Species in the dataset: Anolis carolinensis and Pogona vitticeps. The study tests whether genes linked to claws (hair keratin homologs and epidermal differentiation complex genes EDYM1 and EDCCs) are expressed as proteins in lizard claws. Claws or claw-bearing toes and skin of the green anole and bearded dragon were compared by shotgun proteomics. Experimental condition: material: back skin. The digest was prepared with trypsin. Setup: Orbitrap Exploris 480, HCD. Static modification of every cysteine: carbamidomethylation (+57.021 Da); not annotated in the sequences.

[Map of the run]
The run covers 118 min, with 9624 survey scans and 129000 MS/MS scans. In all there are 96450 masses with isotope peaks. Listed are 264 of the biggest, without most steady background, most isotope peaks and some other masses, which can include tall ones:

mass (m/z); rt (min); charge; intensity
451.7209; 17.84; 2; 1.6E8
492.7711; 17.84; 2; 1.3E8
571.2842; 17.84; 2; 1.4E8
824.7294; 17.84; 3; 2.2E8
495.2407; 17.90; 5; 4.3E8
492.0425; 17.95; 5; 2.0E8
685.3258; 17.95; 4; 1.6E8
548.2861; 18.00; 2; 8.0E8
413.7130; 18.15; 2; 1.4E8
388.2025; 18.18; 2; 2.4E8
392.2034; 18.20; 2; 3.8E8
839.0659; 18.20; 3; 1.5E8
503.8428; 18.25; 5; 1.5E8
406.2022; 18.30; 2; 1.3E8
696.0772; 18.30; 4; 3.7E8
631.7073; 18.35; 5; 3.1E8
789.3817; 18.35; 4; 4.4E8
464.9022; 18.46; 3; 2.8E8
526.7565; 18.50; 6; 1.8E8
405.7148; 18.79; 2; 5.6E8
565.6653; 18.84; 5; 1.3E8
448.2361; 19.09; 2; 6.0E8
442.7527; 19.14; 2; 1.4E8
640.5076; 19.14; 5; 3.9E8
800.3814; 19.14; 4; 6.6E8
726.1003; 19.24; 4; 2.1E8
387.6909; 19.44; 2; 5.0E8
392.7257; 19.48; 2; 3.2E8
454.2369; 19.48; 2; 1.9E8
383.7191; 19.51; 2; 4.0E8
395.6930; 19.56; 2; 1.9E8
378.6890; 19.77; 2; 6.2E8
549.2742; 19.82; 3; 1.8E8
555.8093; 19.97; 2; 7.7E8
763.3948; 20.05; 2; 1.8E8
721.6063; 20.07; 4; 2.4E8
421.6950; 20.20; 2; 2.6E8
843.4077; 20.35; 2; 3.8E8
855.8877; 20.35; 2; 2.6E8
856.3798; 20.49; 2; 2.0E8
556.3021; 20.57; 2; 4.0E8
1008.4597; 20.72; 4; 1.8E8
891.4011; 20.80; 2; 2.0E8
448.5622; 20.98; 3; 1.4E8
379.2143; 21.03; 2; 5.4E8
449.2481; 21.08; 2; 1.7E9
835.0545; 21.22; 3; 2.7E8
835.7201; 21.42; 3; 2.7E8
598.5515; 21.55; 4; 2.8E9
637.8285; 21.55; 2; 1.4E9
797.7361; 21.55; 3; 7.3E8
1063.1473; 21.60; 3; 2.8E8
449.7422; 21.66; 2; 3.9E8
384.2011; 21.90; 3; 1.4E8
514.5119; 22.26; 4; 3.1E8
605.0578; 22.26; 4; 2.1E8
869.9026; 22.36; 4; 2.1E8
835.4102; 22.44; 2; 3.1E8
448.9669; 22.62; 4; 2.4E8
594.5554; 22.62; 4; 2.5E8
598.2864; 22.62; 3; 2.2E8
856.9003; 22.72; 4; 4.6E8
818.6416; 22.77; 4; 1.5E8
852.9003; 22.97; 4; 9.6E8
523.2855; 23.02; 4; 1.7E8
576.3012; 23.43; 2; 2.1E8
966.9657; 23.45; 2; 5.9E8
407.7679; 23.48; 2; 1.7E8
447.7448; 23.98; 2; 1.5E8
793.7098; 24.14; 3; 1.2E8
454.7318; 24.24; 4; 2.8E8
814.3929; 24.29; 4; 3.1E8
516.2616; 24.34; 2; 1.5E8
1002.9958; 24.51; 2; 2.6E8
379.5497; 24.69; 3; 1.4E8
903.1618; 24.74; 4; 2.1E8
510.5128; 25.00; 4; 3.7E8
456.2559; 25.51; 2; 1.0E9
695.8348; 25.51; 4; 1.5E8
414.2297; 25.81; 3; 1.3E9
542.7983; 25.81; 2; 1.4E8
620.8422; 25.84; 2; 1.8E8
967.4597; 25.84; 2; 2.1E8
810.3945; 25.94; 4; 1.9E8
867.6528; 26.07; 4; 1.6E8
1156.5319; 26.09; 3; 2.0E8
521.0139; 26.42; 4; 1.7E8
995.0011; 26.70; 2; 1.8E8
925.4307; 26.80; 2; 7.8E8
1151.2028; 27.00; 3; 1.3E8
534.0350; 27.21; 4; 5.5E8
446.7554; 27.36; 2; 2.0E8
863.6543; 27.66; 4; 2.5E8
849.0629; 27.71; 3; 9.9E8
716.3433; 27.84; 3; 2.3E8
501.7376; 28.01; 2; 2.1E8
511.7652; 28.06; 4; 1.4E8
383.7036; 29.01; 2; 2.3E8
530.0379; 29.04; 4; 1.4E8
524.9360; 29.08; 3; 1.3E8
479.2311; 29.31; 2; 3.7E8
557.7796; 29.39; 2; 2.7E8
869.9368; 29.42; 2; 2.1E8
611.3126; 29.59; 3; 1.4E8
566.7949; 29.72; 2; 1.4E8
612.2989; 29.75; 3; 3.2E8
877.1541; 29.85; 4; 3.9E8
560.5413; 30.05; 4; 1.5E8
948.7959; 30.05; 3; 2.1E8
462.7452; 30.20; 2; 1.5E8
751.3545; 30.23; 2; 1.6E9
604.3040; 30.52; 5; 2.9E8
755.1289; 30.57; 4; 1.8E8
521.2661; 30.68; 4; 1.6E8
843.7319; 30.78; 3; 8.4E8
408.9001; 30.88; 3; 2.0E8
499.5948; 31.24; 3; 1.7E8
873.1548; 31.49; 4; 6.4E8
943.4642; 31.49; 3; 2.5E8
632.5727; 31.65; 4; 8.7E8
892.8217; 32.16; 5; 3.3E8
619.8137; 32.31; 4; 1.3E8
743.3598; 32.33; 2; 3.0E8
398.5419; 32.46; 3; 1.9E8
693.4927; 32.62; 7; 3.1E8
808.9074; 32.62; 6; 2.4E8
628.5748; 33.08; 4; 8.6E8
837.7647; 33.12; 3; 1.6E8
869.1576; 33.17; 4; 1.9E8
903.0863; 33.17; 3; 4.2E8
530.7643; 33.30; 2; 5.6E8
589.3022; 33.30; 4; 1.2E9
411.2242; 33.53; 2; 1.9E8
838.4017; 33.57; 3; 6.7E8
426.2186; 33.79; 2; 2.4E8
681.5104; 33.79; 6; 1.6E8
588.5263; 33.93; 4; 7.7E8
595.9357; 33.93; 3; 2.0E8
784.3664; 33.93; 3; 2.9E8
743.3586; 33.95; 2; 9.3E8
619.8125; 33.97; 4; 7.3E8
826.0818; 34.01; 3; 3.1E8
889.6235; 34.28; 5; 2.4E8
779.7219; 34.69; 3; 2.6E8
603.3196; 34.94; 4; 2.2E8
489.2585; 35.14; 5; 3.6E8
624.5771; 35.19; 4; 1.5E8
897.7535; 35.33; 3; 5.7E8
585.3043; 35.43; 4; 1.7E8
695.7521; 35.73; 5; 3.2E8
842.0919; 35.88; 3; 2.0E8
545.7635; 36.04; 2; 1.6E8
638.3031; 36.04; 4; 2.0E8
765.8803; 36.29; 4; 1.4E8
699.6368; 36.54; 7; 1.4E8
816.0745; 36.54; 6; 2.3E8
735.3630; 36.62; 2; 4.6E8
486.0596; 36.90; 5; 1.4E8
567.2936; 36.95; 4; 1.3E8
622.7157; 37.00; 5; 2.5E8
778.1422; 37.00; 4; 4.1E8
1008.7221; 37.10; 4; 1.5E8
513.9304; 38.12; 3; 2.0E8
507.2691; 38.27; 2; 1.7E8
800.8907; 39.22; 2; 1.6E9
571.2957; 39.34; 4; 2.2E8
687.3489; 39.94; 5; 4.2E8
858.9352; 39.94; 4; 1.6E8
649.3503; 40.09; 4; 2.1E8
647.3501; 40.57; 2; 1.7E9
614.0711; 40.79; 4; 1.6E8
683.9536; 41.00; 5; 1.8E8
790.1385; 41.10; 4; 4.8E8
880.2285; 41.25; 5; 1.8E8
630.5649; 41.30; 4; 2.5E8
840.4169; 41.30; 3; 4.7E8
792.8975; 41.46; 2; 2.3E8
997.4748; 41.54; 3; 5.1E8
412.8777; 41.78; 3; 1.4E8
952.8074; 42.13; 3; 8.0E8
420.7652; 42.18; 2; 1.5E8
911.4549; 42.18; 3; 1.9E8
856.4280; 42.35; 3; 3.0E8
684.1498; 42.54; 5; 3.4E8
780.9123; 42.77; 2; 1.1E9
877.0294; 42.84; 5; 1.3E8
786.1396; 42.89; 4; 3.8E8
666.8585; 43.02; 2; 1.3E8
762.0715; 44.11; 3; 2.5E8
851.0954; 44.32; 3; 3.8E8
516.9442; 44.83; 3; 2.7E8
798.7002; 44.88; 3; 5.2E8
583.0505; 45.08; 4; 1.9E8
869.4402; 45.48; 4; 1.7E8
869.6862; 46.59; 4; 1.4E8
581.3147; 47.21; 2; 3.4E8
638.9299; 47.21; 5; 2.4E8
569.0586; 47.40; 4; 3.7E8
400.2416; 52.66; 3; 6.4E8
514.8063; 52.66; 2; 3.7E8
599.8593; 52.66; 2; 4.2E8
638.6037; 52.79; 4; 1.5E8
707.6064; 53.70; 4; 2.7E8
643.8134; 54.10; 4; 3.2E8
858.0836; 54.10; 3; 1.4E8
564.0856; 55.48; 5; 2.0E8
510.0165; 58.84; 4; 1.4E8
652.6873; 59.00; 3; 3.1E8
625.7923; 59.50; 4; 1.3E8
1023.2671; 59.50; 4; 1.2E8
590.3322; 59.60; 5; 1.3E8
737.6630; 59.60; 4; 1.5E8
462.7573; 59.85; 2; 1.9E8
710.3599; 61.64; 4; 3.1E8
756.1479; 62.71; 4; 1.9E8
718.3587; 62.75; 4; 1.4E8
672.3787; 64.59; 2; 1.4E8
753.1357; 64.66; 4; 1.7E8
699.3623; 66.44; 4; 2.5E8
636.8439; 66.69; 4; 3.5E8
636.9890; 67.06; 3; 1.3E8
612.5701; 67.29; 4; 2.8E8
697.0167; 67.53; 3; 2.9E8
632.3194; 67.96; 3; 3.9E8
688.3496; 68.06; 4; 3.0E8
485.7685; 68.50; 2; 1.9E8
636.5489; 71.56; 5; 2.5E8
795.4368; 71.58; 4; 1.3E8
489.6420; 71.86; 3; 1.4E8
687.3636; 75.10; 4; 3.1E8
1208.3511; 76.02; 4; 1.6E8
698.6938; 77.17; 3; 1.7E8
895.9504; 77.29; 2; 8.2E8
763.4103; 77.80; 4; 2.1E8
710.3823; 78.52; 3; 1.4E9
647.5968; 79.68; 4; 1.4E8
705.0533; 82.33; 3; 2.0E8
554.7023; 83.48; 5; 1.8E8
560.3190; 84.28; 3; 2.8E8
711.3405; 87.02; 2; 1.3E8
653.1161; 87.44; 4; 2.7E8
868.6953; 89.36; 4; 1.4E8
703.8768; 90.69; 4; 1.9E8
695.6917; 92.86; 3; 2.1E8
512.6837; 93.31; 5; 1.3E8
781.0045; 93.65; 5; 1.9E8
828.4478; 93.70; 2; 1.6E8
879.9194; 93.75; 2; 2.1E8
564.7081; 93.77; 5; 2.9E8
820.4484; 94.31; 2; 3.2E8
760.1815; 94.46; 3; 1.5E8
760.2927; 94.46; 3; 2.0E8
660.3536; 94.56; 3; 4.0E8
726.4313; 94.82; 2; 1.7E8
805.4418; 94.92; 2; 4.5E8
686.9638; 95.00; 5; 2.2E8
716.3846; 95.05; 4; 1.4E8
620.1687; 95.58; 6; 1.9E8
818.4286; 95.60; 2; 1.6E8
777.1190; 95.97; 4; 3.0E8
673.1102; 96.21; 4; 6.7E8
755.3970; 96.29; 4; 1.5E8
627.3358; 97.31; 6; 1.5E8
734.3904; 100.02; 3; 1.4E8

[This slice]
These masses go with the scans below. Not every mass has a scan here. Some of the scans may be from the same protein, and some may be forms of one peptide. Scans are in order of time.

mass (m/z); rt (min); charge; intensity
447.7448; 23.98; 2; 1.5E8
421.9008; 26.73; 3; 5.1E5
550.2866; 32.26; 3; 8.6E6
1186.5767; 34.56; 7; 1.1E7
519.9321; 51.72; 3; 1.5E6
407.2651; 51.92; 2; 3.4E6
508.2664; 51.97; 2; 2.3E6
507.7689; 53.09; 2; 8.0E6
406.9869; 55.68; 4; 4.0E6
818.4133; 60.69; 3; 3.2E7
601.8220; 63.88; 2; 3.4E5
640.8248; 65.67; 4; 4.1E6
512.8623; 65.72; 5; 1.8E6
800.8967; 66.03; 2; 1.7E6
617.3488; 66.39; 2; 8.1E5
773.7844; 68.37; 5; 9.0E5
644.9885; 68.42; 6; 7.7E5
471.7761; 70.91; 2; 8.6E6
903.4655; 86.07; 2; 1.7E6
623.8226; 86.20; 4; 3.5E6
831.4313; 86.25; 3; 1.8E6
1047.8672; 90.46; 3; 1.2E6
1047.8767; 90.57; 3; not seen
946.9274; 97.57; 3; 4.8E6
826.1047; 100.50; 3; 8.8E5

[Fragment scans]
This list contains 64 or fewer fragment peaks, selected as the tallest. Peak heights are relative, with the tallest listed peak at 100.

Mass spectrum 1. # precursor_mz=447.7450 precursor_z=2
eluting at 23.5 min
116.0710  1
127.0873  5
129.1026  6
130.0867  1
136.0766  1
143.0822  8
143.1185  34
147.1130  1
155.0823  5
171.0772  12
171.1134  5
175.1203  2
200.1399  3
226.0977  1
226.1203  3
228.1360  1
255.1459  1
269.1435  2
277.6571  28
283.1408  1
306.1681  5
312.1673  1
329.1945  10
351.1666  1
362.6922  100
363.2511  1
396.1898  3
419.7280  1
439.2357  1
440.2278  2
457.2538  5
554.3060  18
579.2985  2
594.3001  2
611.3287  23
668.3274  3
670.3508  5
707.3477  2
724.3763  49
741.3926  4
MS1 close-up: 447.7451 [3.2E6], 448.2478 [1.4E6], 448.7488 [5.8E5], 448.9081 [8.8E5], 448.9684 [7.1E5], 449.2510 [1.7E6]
Matches: unidentified

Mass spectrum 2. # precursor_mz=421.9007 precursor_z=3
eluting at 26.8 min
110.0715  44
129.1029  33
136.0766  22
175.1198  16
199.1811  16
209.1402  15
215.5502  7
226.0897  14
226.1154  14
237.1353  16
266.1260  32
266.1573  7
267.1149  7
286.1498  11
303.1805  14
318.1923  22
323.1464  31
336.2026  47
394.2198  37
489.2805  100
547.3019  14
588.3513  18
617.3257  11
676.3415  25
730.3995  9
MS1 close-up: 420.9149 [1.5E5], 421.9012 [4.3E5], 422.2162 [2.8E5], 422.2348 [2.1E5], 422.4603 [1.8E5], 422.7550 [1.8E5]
Matches:
1. HVVPNEVSVQR (0.99)
Protein: Gelsolin (GSN, A0ABM5F7C1)
Identified fragments: y4 (489.2805) | b3 (336.2026) | Imm-H (110.0715) | b6 (676.3415) | b3-18 (318.1923) | y5 (588.3513) | b2 (237.1353) | y1 (175.1198) | a2 (209.1402) | y2 (303.1805) | b5 (547.3019) | y2-17 (286.1498)

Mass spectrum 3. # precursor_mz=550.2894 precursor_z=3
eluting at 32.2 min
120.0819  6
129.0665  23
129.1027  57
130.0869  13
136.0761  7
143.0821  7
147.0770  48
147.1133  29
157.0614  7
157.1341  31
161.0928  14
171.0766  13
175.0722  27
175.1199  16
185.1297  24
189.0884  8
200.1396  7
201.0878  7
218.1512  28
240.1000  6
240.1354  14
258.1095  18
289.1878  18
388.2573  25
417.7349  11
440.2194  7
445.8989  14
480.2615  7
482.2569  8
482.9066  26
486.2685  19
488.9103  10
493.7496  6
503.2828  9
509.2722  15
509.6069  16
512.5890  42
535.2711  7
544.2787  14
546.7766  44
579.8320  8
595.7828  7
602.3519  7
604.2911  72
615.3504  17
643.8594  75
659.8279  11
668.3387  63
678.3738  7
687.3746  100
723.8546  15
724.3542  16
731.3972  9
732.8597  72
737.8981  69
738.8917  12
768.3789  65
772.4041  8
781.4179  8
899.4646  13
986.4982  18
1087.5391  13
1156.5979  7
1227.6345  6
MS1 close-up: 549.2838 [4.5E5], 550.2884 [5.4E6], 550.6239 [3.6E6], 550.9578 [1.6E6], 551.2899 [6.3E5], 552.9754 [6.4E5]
Matches:
1. SSTSGATRAVEVDVAAK (0.99)
Protein: Gelsolin (GSN, A0ABM5F7C1)
Identified fragments: y14^2 (687.3746) | y13^2 (643.8594) | y15^2 (737.8981) | y1-18 (129.1027) | a2 (147.0770) | y1 (147.1133) | y2 (218.1512) | b2 (175.0722) | y4 (388.2573) | y3 (289.1878) | b3-18 (258.1095) | y12^2 (615.3504) | y1-17 (130.0869) | y5 (503.2828) | y7 (731.3972) | y11^2 (579.8320) | y16-18^2 (772.4041) | y16^2 (781.4179) | y6 (602.3519) | b2-18 (157.0614) | y2-18 (200.1396) | y14-18^2 (678.3738)

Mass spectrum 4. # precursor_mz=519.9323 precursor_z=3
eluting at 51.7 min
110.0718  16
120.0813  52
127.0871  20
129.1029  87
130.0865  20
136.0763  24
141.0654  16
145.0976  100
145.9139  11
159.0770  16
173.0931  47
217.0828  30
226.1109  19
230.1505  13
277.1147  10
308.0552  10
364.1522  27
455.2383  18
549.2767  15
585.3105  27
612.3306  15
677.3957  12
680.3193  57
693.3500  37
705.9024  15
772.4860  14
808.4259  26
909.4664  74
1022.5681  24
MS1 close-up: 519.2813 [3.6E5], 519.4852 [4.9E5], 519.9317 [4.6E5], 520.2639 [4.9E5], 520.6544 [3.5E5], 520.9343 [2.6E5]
Matches:
1. TASEFITKMNYPR (0.99)
Protein: Gelsolin (GSN, A0ABM5F7C1)
Identified fragments: a2 (145.0976) | y7 (909.4664) | y5 (680.3193) | Imm-F (120.0813) | b2 (173.0931) | y11^2 (693.3500) | internal SE (217.0828) | internal SEF (364.1522) | y9^2 (585.3105) | y6 (808.4259) | Imm-Y (136.0763) | y7^2 (455.2383) | internal AS (159.0770) | internal AS-18 (141.0654) | y4 (549.2767) | internal TK (230.1505)

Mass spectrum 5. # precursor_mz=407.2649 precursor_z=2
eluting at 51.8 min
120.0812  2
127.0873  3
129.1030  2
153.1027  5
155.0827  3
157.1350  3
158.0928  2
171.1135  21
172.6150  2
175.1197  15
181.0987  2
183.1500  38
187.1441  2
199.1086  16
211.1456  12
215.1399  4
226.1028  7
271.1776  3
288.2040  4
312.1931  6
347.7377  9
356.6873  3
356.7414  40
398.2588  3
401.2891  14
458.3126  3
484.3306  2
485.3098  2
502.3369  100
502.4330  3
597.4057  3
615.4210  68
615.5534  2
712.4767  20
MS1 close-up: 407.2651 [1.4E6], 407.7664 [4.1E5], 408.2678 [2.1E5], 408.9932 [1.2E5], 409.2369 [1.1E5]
Matches:
1. TPITLIR (0.99)
Protein: Gelsolin (GSN, A0ABM5F7C1)
Identified fragments: y4 (502.3369) | y5 (615.4210) | y6^2 (356.7414) | internal PI-28 (183.1500) | a2 (171.1135) | y6 (712.4767) | b2 (199.1086) | y1 (175.1197) | y3 (401.2891) | internal PI (211.1456) | y6-18^2 (347.7377) | b3 (312.1931) | y2 (288.2040) | internal IT (215.1399) | y2-17 (271.1776) | precursor-18^2 (398.2588) | y5-18 (597.4057) | internal IT-28 (187.1441) | y4-17 (485.3098) | y1-17 (158.0928) | y4-18 (484.3306) | b2-18 (181.0987)

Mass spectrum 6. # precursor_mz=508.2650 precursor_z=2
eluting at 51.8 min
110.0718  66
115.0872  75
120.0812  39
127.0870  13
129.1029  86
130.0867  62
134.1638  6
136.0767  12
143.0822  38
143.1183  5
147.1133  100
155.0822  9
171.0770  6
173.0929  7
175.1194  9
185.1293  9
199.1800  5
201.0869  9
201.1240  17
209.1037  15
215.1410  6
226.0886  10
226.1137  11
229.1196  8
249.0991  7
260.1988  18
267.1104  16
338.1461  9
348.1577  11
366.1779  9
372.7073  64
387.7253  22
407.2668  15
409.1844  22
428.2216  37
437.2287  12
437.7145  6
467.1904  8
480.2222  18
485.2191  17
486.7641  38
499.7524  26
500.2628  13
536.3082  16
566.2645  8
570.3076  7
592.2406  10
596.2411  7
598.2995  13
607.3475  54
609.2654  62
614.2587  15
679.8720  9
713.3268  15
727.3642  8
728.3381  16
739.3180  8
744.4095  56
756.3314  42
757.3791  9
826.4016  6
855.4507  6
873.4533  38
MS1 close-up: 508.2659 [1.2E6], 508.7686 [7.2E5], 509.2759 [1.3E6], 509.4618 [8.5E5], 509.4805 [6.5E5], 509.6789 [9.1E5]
Matches:
1. [+43.0058]-VEHAEFLK (0.90)
Protein: Gelsolin (GSN, A0ABM5F7C1)
Identified fragments: y1 (147.1133) | y1-18 (129.1029) | a1 (115.0872) | Imm-H (110.0718) | y6^2 (372.7073) | y1-17 (130.0867) | b5 (609.2654) | y6 (744.4095) | y5 (607.3475) | b6 (756.3314) | Imm-F (120.0812) | b1 (143.0822) | y7 (873.4533) | y7-18^2 (428.2216) | precursor-17^2 (499.7524) | b3 (409.1844) | y2 (260.1988) | b4 (480.2222) | internal HAEF (485.2191) | internal EH (267.1104) | a6 (728.3381) | y4 (536.3082) | internal HA (209.1037) | y3 (407.2668) | y7^2 (437.2287) | internal AEF (348.1577) | internal AE (201.0869) | internal EHA (338.1461) | internal EHAE (467.1904) | internal EH-18 (249.0991) | internal AE-28 (173.0929)

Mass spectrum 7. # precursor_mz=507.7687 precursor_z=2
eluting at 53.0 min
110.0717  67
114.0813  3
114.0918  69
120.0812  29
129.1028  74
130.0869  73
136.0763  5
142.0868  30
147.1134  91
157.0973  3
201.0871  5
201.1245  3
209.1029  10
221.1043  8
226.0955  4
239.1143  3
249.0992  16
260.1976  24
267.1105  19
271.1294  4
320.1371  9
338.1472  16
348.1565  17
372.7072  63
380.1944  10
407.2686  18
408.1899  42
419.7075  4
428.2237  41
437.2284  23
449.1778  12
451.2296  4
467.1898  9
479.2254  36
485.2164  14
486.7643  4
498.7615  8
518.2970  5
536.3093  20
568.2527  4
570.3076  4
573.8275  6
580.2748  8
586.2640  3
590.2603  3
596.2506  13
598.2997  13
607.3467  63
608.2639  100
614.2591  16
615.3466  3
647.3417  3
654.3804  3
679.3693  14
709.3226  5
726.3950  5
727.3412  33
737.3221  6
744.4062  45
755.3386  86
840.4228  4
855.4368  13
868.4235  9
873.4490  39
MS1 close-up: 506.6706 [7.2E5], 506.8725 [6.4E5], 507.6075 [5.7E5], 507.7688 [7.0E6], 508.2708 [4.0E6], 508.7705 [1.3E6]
Relative to scan 6, the neutral mass is about 0.99 Da lighter. The peaks in common include scan 6's y2, y3, y4, y5, y6, y6^2, y7 and y7^2. Moved by the same mass: scan 6's b1 to 142.0868, b3 to 408.1899, b4 to 479.2254, b5 to 608.2639, b6 to 755.3386.
Matches:
1. [+42.0106]-VEHAEFLK (0.99)
Protein: Gelsolin (GSN, A0ABM5F7C1)
Identified fragments: b5 (608.2639) | y1 (147.1134) | b6 (755.3386) | y1-18 (129.1028) | y1-17 (130.0869) | a1 (114.0918) | Imm-H (110.0717) | y6^2 (372.7072) | y5 (607.3467) | y6 (744.4062) | b3 (408.1899) | y7-18^2 (428.2237) | y7 (873.4490) | b4 (479.2254) | a6 (727.3412) | b1 (142.0868) | Imm-F (120.0812) | y2 (260.1976) | y7^2 (437.2284) | y4 (536.3093) | internal EH (267.1105) | y3 (407.2686) | internal AEF (348.1565) | internal EHA (338.1472) | internal EH-18 (249.0992) | internal HAEF (485.2164) | y7-18 (855.4368) | internal HA (209.1029) | a3 (380.1944) | b7 (868.4235) | internal EHA-18 (320.1371) | internal EHAE (467.1898) | precursor-18^2 (498.7615) | a5 (580.2748) | b6-18 (737.3221) | y4-18 (518.2970) | y6-18 (726.3950) | internal AE (201.0871) | a4 (451.2296) | b2 (271.1294) | a7 (840.4228) | b5-18 (590.2603) | internal EH-28 (239.1143)

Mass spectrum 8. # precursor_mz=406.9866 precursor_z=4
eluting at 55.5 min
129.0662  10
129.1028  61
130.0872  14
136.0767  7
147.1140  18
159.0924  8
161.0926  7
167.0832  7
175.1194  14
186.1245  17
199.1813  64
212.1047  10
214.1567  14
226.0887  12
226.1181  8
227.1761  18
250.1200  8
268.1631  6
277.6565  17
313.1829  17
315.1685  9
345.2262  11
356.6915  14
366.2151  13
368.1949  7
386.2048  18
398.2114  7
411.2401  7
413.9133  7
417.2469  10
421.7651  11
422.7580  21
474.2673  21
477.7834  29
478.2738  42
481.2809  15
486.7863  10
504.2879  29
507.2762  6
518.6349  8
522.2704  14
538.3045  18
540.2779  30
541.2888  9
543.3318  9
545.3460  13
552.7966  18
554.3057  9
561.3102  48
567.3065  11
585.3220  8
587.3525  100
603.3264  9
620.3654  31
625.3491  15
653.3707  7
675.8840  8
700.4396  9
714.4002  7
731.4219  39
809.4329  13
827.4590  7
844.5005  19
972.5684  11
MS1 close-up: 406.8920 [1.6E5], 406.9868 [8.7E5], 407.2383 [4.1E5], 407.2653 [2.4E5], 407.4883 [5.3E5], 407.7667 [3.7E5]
Matches:
1. AGKEPGLQIWRIEK (0.99)
Protein: Gelsolin (GSN, A0ABM5F7C1)
Identified fragments: y1-18 (129.1028) | y7-17^2 (478.2738) | y5 (731.4219) | y10^2 (620.3654) | b6 (540.2779) | y7-18^2 (477.7834) | y6^2 (422.7580) | y6 (844.5005) | y1 (147.1140) | b4 (386.2048) | b6-18 (522.2704) | y1-17 (130.0872) | y5^2 (366.2151) | y4 (545.3460) | y7 (972.5684) | b2 (129.0662) | y7^2 (486.7863) | y8^2 (543.3318) | internal GKE (315.1685) | Imm-W (159.0924) | y13^3 (518.6349) | y11-18^2 (675.8840) | b4-18 (368.1949) | y10^3 (413.9133) | y5-17 (714.4002) | b7 (653.3707)

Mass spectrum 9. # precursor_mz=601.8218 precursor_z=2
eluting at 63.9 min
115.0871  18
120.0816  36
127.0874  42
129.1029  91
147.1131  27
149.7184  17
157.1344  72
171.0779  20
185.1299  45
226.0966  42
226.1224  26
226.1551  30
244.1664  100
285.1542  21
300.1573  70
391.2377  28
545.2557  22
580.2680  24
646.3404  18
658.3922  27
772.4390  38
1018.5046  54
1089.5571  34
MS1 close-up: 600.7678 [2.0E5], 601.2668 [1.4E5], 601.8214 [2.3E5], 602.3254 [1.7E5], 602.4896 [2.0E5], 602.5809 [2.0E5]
Matches:
1. LADMNGPIFPK (0.99)
Protein: Tropomodulin-1 isoform X1 (TMOD1, A0A6J0TJ67)
Identified fragments: y2 (244.1664) | y1-18 (129.1029) | a2 (157.1344) | b3 (300.1573) | y9 (1018.5046) | b2 (185.1299) | y7 (772.4390) | Imm-F (120.0816) | y10 (1089.5571) | y2-18 (226.1551) | y3 (391.2377) | y1 (147.1131) | y6 (658.3922)

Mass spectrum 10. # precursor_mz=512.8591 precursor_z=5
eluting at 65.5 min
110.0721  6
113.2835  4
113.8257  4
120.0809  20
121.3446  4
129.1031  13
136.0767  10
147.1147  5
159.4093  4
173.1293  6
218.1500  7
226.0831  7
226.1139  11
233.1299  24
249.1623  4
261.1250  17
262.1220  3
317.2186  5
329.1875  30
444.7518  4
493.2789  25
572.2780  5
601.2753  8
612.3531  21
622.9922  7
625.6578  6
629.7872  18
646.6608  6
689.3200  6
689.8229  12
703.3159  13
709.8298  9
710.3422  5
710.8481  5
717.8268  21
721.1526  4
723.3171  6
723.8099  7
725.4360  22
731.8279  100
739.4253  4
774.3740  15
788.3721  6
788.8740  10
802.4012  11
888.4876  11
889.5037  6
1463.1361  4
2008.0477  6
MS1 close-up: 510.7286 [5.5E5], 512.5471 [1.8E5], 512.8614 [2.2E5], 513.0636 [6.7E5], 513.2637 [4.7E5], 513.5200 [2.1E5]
Matches:
1. NWRDRDQTEGFGIPYITGHVAK (0.90)
Protein: Gelsolin (GSN, A0ABM5F7C1)
Identified fragments: b12^2 (731.8279) | y9^3 (329.1875) | y9^2 (493.2789) | internal PY-28 (233.1299) | y7 (725.4360) | y6 (612.3531) | Imm-F (120.0809) | b10^2 (629.7872) | internal PY (261.1250) | y1-18 (129.1031) | b11^2 (703.3159) | y8 (888.4876) | b13^2 M+1 (788.8740) | Imm-Y (136.0767) | b9^2 (601.2753) | y2 (218.1500) | b13^2 (788.3721) | Imm-H (110.0721) | b12-17^2 (723.3171) | y3 (317.2186) | b5-18 (710.3422) | y1 (147.1147) | y8^2 (444.7518) | internal GFG (262.1220)

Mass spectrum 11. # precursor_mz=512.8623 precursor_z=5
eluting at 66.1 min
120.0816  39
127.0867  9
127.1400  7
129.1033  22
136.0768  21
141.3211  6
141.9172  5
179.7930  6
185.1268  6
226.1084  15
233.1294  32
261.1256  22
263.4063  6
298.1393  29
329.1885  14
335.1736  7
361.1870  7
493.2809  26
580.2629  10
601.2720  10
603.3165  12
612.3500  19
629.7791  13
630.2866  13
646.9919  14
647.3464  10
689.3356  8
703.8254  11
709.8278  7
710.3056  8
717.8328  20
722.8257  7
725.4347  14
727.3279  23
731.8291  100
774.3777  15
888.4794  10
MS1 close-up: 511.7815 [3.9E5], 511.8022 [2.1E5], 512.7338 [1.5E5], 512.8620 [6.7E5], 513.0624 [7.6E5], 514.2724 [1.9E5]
The same precursor as scan 10. Shared peaks include scan 10's b9^2, b10^2, b12^2, y6, y7, y9^2 and y9^3.
Matches:
1. NWRDRDQTEGFGIPYITGHVAK (0.90)
Protein: Gelsolin (GSN, A0ABM5F7C1)
Identified fragments: b12^2 (731.8291) | Imm-F (120.0816) | internal PY-28 (233.1294) | y9^2 (493.2809) | y1-18 (129.1033) | internal PY (261.1256) | Imm-Y (136.0768) | y6 (612.3500) | y7 (725.4347) | y9^3 (329.1885) | b10^2 M+1 (630.2866) | b10^2 (629.7791) | b9^2 (601.2720) | b12-18^2 (722.8257)

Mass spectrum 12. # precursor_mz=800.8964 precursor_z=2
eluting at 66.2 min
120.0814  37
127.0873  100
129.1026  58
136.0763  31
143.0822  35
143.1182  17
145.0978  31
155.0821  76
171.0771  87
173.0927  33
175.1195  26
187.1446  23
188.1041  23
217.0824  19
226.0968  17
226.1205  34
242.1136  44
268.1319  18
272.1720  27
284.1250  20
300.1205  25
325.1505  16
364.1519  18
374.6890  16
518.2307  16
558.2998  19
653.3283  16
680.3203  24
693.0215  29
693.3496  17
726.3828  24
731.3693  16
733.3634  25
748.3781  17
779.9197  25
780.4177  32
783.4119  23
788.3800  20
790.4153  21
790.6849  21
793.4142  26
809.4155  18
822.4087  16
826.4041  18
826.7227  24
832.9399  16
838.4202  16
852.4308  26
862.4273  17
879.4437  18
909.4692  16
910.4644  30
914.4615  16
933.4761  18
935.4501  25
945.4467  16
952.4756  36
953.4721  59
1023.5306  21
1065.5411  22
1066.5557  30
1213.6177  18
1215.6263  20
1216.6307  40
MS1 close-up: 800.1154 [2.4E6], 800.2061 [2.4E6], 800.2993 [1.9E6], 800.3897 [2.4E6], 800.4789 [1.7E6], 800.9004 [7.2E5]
Against scan 4, the neutral mass is about 43.00 Da heavier. Shared peaks include that scan's b2 and y5. Moved by the same mass: scan 4's y7 to 952.4756.
Matches:
1. TASEFITK[+43.0058]MNYPR (0.90)
Protein: Gelsolin (GSN, A0ABM5F7C1)
Identified fragments: b2-18 (155.0821) | b3-18 (242.1136) | Imm-F (120.0814) | y7 (952.4756) | b2 (173.0927) | Imm-Y (136.0763) | a2 (145.0978) | y2 (272.1720) | y1 (175.1195) | y7-17 (935.4501) | y5 (680.3203) | internal SEF (364.1519) | b5-18 (518.2307)

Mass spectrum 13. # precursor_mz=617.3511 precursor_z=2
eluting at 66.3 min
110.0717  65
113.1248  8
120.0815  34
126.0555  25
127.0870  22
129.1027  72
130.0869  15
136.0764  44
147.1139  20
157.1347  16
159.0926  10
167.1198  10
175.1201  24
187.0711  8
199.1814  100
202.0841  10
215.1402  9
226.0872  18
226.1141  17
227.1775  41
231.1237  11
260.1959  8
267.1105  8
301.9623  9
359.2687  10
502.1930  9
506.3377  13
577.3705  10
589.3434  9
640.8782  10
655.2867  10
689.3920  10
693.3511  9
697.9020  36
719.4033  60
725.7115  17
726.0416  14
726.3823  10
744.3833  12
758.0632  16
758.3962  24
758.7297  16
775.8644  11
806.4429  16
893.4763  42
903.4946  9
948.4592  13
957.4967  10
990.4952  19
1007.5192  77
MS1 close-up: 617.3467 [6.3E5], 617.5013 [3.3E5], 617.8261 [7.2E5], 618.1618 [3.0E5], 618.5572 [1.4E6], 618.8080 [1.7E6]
Matches:
1. LLNSNDAFVLK (0.99)
Protein: Gelsolin (GSN, A0ABM5F7C1)
Identified fragments: a2 (199.1814) | y9 (1007.5192) | y1-18 (129.1027) | y8 (893.4763) | b2 (227.1775) | Imm-F (120.0815) | y1 (147.1139) | y9-17 (990.4952) | y7 (806.4429) | y1-17 (130.0869) | y4 (506.3377) | y5 (577.3705) | y3 (359.2687) | y2 (260.1959)

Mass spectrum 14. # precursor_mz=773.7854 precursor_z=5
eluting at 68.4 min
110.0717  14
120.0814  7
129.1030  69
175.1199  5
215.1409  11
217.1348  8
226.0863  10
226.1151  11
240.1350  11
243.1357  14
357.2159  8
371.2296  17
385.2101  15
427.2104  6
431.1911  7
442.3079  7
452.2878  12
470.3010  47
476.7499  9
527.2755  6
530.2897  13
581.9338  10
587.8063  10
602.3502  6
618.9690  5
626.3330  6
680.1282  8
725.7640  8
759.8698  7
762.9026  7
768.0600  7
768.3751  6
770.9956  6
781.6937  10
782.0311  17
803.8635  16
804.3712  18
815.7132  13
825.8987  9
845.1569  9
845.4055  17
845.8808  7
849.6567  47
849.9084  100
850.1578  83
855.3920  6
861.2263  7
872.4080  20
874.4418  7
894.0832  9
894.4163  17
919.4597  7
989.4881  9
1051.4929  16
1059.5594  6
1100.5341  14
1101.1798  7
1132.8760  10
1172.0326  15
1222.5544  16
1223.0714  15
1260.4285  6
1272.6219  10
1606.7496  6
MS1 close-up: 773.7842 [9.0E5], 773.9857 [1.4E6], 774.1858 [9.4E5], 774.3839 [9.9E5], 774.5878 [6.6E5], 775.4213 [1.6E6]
Matches:
1. IEKVPFDAATLHVTPTMAAQHGMEDDGTGNKQIWR (0.90)
Protein: Gelsolin (GSN, A0ABM5F7C1)
Identified fragments: b4 (470.3010) | y15^2 (872.4080) | y14^2 M+1 (804.3712) | y21^3 M+1 (782.0311) | y24^3 M+1 (894.4163) | b3 (371.2296) | y22^2 (1222.5544) | y14^2 (803.8635) | y21^2 (1172.0326) | Imm-H (110.0717) | b2 (243.1357) | y9^2 (530.2897) | b4-18 (452.2878) | a2 (215.1409) | y11-17 (1272.6219) | y10^2 (587.8063) | y15^3 (581.9338) | y21^3 (781.6937) | y24^3 (894.0832) | internal EKV (357.2159) | Imm-F (120.0814) | internal PFDA (431.1911) | y4 (602.3502) | y14 (1606.7496) | y9 (1059.5594) | y1 (175.1199)

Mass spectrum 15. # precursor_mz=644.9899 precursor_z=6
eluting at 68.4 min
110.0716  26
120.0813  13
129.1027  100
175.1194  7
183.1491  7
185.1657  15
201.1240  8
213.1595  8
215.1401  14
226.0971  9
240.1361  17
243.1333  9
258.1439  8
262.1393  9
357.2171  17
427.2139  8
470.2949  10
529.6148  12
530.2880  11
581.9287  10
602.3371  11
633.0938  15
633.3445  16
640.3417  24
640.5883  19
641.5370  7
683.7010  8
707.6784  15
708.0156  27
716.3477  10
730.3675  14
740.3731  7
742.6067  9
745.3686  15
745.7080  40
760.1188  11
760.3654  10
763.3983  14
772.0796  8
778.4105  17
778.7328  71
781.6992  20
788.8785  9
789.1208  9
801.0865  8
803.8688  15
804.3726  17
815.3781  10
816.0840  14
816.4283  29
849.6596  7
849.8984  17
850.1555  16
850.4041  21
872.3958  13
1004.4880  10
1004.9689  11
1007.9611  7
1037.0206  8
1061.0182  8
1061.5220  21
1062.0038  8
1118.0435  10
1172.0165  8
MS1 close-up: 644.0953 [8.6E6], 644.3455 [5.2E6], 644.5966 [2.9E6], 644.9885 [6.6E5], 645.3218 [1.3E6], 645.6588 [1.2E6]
The same neutral mass as scan 14, at another charge and at about the same time. Recurring here: that scan's y1, y4, y9^2, y14^2, y15^2, y15^3, y21^2 and y21^3.
Matches:
1. IEKVPFDAATLHVTPTMAAQHGMEDDGTGNKQIWR (0.90)
Protein: Gelsolin (GSN, A0ABM5F7C1)
Identified fragments: Imm-H (110.0716) | y21^3 (781.6992) | y14^2 M+1 (804.3726) | y14^2 (803.8688) | a2 (215.1401) | Imm-F (120.0813) | y15^2 (872.3958) | y9^2 (530.2880) | y4 (602.3371) | y15^3 (581.9287) | b4 (470.2949) | y22^3 (815.3781) | b2 (243.1333) | y21^2 (1172.0165) | y1 (175.1194)

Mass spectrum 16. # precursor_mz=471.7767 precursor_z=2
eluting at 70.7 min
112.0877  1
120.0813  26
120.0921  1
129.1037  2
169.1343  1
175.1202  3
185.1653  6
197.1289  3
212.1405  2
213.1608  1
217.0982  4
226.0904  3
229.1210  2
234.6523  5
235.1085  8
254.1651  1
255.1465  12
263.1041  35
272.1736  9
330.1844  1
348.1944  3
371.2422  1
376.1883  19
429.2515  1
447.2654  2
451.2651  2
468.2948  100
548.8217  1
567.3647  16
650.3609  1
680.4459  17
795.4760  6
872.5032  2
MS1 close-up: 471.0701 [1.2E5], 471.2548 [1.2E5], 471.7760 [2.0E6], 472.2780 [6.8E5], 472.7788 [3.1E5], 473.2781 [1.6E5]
Matches:
1. FDLVPVPR (0.99)
Protein: Gelsolin (GSN, A0ABM5F7C1)
Identified fragments: y4 (468.2948) | b2 (263.1041) | Imm-F (120.0813) | b3 (376.1883) | y6 (680.4459) | y5 (567.3647) | y2-17 (255.1465) | y2 (272.1736) | a2 (235.1085) | y7 (795.4760) | internal LV-28 (185.1653) | y4^2 (234.6523) | a3 (348.1944) | y1 (175.1202) | internal VP (197.1289) | y4-17 (451.2651) | internal DL (229.1210) | y3 (371.2422) | internal VP-28 (169.1343) | Imm-R-17 (112.0877) | internal LV (213.1608)

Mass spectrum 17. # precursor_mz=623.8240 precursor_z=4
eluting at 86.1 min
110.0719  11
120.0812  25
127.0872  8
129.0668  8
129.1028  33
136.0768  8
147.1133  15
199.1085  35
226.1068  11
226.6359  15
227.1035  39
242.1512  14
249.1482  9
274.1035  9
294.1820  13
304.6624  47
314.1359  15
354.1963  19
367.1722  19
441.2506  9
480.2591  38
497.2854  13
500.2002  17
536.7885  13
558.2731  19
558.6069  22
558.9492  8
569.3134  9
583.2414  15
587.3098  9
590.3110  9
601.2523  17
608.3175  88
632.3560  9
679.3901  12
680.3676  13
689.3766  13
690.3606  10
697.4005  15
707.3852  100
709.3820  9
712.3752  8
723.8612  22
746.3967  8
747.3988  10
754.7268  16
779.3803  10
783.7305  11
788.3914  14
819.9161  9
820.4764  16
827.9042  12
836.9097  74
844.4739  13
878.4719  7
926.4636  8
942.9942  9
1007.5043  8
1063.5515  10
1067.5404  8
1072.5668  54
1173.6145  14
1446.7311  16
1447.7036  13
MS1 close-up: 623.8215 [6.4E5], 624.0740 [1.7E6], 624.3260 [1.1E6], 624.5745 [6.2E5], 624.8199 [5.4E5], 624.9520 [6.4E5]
Matches:
1. HTQIQVLPESGETPMFKQFFK (0.99)
Protein: Gelsolin (GSN, A0ABM5F7C1)
Identified fragments: b6 (707.3852) | b5 (608.3175) | y14^2 (836.9097) | y8 (1072.5668) | b5^2 (304.6624) | internal PE (227.1035) | b4 (480.2591) | internal TP (199.1085) | y1-18 (129.1028) | Imm-F (120.0812) | y14^3 M+1 (558.6069) | y12^2 (723.8612) | b6^2 (354.1963) | b3 (367.1722) | y14^3 (558.2731) | internal PESGE (500.2002) | internal PESGET (601.2523) | b7 (820.4764) | y5 (697.4005) | internal PES (314.1359) | y1 (147.1133) | y9 (1173.6145) | internal QI (242.1512) | y8^2 (536.7885) | b6-18 (689.3766) | y6 (844.4739) | y2 (294.1820) | y14-18^2 (827.9042) | a6 (679.3901) | Imm-H (110.0719) | b6-17 (690.3606) | y18^2 (1063.5515) | y13-18^2 (779.3803) | y16^2 (942.9942) | y4 (569.3134) | y9^2 (587.3098) | b5-18 (590.3110) | y3 (441.2506) | internal ESG (274.1035)

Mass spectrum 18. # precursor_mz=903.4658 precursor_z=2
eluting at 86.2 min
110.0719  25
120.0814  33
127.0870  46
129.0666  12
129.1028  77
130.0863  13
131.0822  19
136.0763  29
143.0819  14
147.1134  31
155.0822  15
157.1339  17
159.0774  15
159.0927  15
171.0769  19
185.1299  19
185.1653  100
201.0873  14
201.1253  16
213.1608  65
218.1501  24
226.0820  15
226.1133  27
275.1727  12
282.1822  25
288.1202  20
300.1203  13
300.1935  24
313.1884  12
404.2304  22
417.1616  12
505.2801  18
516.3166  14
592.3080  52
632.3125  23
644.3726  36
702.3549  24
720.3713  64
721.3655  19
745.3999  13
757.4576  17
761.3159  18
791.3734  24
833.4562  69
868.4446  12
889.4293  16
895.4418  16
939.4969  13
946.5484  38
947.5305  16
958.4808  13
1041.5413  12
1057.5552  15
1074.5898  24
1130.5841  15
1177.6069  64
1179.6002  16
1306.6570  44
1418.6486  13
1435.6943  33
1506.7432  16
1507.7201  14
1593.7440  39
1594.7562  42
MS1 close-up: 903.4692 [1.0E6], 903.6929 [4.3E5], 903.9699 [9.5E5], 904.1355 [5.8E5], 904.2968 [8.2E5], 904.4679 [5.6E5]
Matches: no peptide assigned

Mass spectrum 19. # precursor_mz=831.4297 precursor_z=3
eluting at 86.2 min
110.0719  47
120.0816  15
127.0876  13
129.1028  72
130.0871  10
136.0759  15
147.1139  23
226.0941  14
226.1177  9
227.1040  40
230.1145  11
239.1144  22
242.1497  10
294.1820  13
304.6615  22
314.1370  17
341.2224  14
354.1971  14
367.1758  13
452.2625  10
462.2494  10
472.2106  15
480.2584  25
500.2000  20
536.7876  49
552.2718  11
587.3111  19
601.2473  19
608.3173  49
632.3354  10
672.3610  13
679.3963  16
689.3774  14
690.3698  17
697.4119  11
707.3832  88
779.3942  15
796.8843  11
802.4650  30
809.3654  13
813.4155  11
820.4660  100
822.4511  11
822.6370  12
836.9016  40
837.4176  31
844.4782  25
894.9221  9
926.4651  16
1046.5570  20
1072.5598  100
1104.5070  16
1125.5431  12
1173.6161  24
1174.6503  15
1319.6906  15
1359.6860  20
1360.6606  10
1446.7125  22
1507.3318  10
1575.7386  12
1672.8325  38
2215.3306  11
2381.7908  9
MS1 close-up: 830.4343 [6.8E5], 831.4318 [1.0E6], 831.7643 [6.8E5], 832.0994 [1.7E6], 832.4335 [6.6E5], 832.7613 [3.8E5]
Same neutral mass as scan 17, at another charge and at about the same time. Shared peaks include that scan's y2, y5, y6, y8, y8^2, y9, y9^2 and y14^2.
Matches:
1. HTQIQVLPESGETPMFKQFFK (0.99)
Protein: Gelsolin (GSN, A0ABM5F7C1)
Identified fragments: y8 (1072.5598) | b7 (820.4660) | b6 (707.3832) | y1-18 (129.1028) | b5 (608.3173) | y8^2 (536.7876) | Imm-H (110.0719) | internal PE (227.1040) | y14^2 (836.9016) | y14 (1672.8325) | b7-18 (802.4650) | y6 (844.4782) | b4 (480.2584) | y9 (1173.6161) | y1 (147.1139) | y12 (1446.7125) | b5^2 (304.6615) | b2 (239.1144) | y11 (1359.6860) | internal PESGE (500.2000) | b9 (1046.5570) | y9^2 (587.3111) | internal PESGET (601.2473) | b6-17 (690.3698) | internal PES (314.1370) | internal PMFKQF (779.3942) | Imm-F (120.0816) | b6^2 (354.1971) | b6-18 (689.3774) | y2 (294.1820) | b3 (367.1758) | y13 (1575.7386) | y4-17 (552.2718) | y5 (697.4119) | internal TQ (230.1145) | internal QI (242.1497) | y1-17 (130.0871) | b4-18 (462.2494) | a4 (452.2625)

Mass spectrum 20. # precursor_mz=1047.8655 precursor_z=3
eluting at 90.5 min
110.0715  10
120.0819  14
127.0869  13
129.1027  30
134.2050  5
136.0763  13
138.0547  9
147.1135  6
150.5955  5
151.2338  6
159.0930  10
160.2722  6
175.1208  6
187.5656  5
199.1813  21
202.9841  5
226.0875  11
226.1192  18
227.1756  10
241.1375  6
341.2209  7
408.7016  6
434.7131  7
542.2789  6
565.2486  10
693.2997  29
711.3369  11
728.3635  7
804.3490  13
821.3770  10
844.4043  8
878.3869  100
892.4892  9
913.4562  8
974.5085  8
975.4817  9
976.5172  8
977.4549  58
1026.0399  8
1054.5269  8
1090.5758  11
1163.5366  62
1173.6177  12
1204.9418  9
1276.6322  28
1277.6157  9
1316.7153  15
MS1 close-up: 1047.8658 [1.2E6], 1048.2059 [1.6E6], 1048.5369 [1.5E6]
Matches:
1. LLNSNDAFVLKTPSTTYLWVGQGASDSEK (0.90)
Protein: Gelsolin (GSN, A0ABM5F7C1)
Identified fragments: y9 (878.3869) | y11 (1163.5366) | y10 (977.4549) | y1-18 (129.1027) | y7 (693.2997) | y12 (1276.6322) | a2 (199.1813) | b12 (1316.7153) | Imm-F (120.0819) | Imm-Y (136.0763) | y8-17 (804.3490) | b7-17 (711.3369) | Imm-W (159.0930) | b2 (227.1756) | y5 (565.2486) | y8 (821.3770) | b9 (974.5085) | b3 (341.2209) | b7 (728.3635) | y1 (147.1135)

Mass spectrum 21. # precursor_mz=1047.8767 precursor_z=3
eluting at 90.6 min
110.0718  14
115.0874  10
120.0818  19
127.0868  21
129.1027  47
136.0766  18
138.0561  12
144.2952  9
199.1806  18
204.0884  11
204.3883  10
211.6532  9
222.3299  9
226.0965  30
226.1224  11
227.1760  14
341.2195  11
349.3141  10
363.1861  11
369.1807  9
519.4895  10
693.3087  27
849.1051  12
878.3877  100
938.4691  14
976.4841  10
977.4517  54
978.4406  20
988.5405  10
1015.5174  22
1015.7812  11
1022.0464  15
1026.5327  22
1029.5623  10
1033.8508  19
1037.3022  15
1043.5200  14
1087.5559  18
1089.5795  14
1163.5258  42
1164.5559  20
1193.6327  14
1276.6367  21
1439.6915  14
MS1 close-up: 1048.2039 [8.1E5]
Same precursor as scan 20 and at about the same time. The peaks in common include scan 20's b2, b3, y7, y9, y10, y11 and y12.
Matches:
1. LLNSNDAFVLKTPSTTYLWVGQGASDSEK (0.90)
Protein: Gelsolin (GSN, A0ABM5F7C1)
Identified fragments: y9 (878.3877) | y10 (977.4517) | y1-18 (129.1027) | y11 (1163.5258) | y7 (693.3087) | y12 (1276.6367) | Imm-F (120.0818) | Imm-Y (136.0766) | a2 (199.1806) | b2 (227.1760) | y13 (1439.6915) | y3 (363.1861) | b3 (341.2195)

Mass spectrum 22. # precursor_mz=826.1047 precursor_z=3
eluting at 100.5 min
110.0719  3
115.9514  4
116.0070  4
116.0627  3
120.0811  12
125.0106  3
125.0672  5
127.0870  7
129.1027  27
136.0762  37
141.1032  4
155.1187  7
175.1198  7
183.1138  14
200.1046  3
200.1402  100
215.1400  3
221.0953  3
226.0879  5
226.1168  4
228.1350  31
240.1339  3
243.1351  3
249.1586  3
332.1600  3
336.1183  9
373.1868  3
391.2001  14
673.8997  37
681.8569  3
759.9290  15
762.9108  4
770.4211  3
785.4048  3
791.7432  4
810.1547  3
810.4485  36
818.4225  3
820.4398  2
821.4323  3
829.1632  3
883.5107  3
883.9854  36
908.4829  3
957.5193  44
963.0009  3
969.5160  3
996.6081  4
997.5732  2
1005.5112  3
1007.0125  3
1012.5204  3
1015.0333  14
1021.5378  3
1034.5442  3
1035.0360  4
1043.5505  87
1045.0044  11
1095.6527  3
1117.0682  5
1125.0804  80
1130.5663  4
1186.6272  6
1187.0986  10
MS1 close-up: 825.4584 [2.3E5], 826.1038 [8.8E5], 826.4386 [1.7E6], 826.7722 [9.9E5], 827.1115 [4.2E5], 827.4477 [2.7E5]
Matches:
1. NLYGDFFTGDAYVILNTIRQR (0.90)
Protein: Gelsolin (GSN, A0ABM5F7C1)
Identified fragments: a2 (200.1402) | y18^2 (1043.5505) | y19^2 (1125.0804) | y16^2 (957.5193) | Imm-Y (136.0762) | y11^2 (673.8997) | y15^2 (883.9854) | y14^2 (810.4485) | b2 (228.1350) | y13^2 (759.9290) | b3 (391.2001) | y17^2 (1015.0333) | Imm-F (120.0811) | internal YGD (336.1183) | y1 (175.1198) | y18-17^2 (1035.0360) | y8-17 (996.6081) | b3-18 (373.1868) | y18-18^2 (1034.5442) | y7-17 (883.5107) | internal YG (221.0953) | internal TI (215.1400)

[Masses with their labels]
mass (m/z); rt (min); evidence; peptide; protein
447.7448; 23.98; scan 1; not assigned; -
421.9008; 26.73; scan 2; HVVPNEVSVQR; GSN
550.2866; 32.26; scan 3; SSTSGATRAVEVDVAAK; GSN
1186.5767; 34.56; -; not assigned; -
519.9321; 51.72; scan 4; TASEFITKMNYPR; GSN
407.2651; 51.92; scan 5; TPITLIR; GSN
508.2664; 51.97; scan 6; [+43.0058]-VEHAEFLK; GSN
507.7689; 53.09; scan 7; [+42.0106]-VEHAEFLK; GSN
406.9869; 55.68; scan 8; AGKEPGLQIWRIEK; GSN
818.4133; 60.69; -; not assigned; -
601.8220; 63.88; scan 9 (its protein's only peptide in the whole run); LADMNGPIFPK; TMOD1 (rests on one peptide)
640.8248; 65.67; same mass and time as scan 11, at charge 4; NWRDRDQTEGFGIPYITGHVAK; GSN
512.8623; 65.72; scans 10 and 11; NWRDRDQTEGFGIPYITGHVAK; GSN
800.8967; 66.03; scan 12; TASEFITK[+43.0058]MNYPR; GSN
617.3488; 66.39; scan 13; LLNSNDAFVLK; GSN
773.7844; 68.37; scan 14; IEKVPFDAATLHVTPTMAAQHGMEDDGTGNKQIWR; GSN
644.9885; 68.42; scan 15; IEKVPFDAATLHVTPTMAAQHGMEDDGTGNKQIWR; GSN
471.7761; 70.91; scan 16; FDLVPVPR; GSN
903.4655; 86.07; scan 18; not assigned; -
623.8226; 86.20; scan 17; HTQIQVLPESGETPMFKQFFK; GSN
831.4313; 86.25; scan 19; HTQIQVLPESGETPMFKQFFK; GSN
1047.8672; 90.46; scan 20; LLNSNDAFVLKTPSTTYLWVGQGASDSEK; GSN
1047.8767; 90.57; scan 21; LLNSNDAFVLKTPSTTYLWVGQGASDSEK; GSN
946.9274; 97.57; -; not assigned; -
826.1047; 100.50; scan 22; NLYGDFFTGDAYVILNTIRQR; GSN

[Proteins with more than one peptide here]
- Scans 2, 3, 4, 5, 6, 7, 8, 10, 11, 12, 13, 14, 15, 16, 17, 19, 20, 21 and 22: 13 peptides of Gelsolin (GSN, A0ABM5F7C1). These scans cover residues 25-75, 149-159, 332-422, 541-586 and 713-719 of its 753 residues.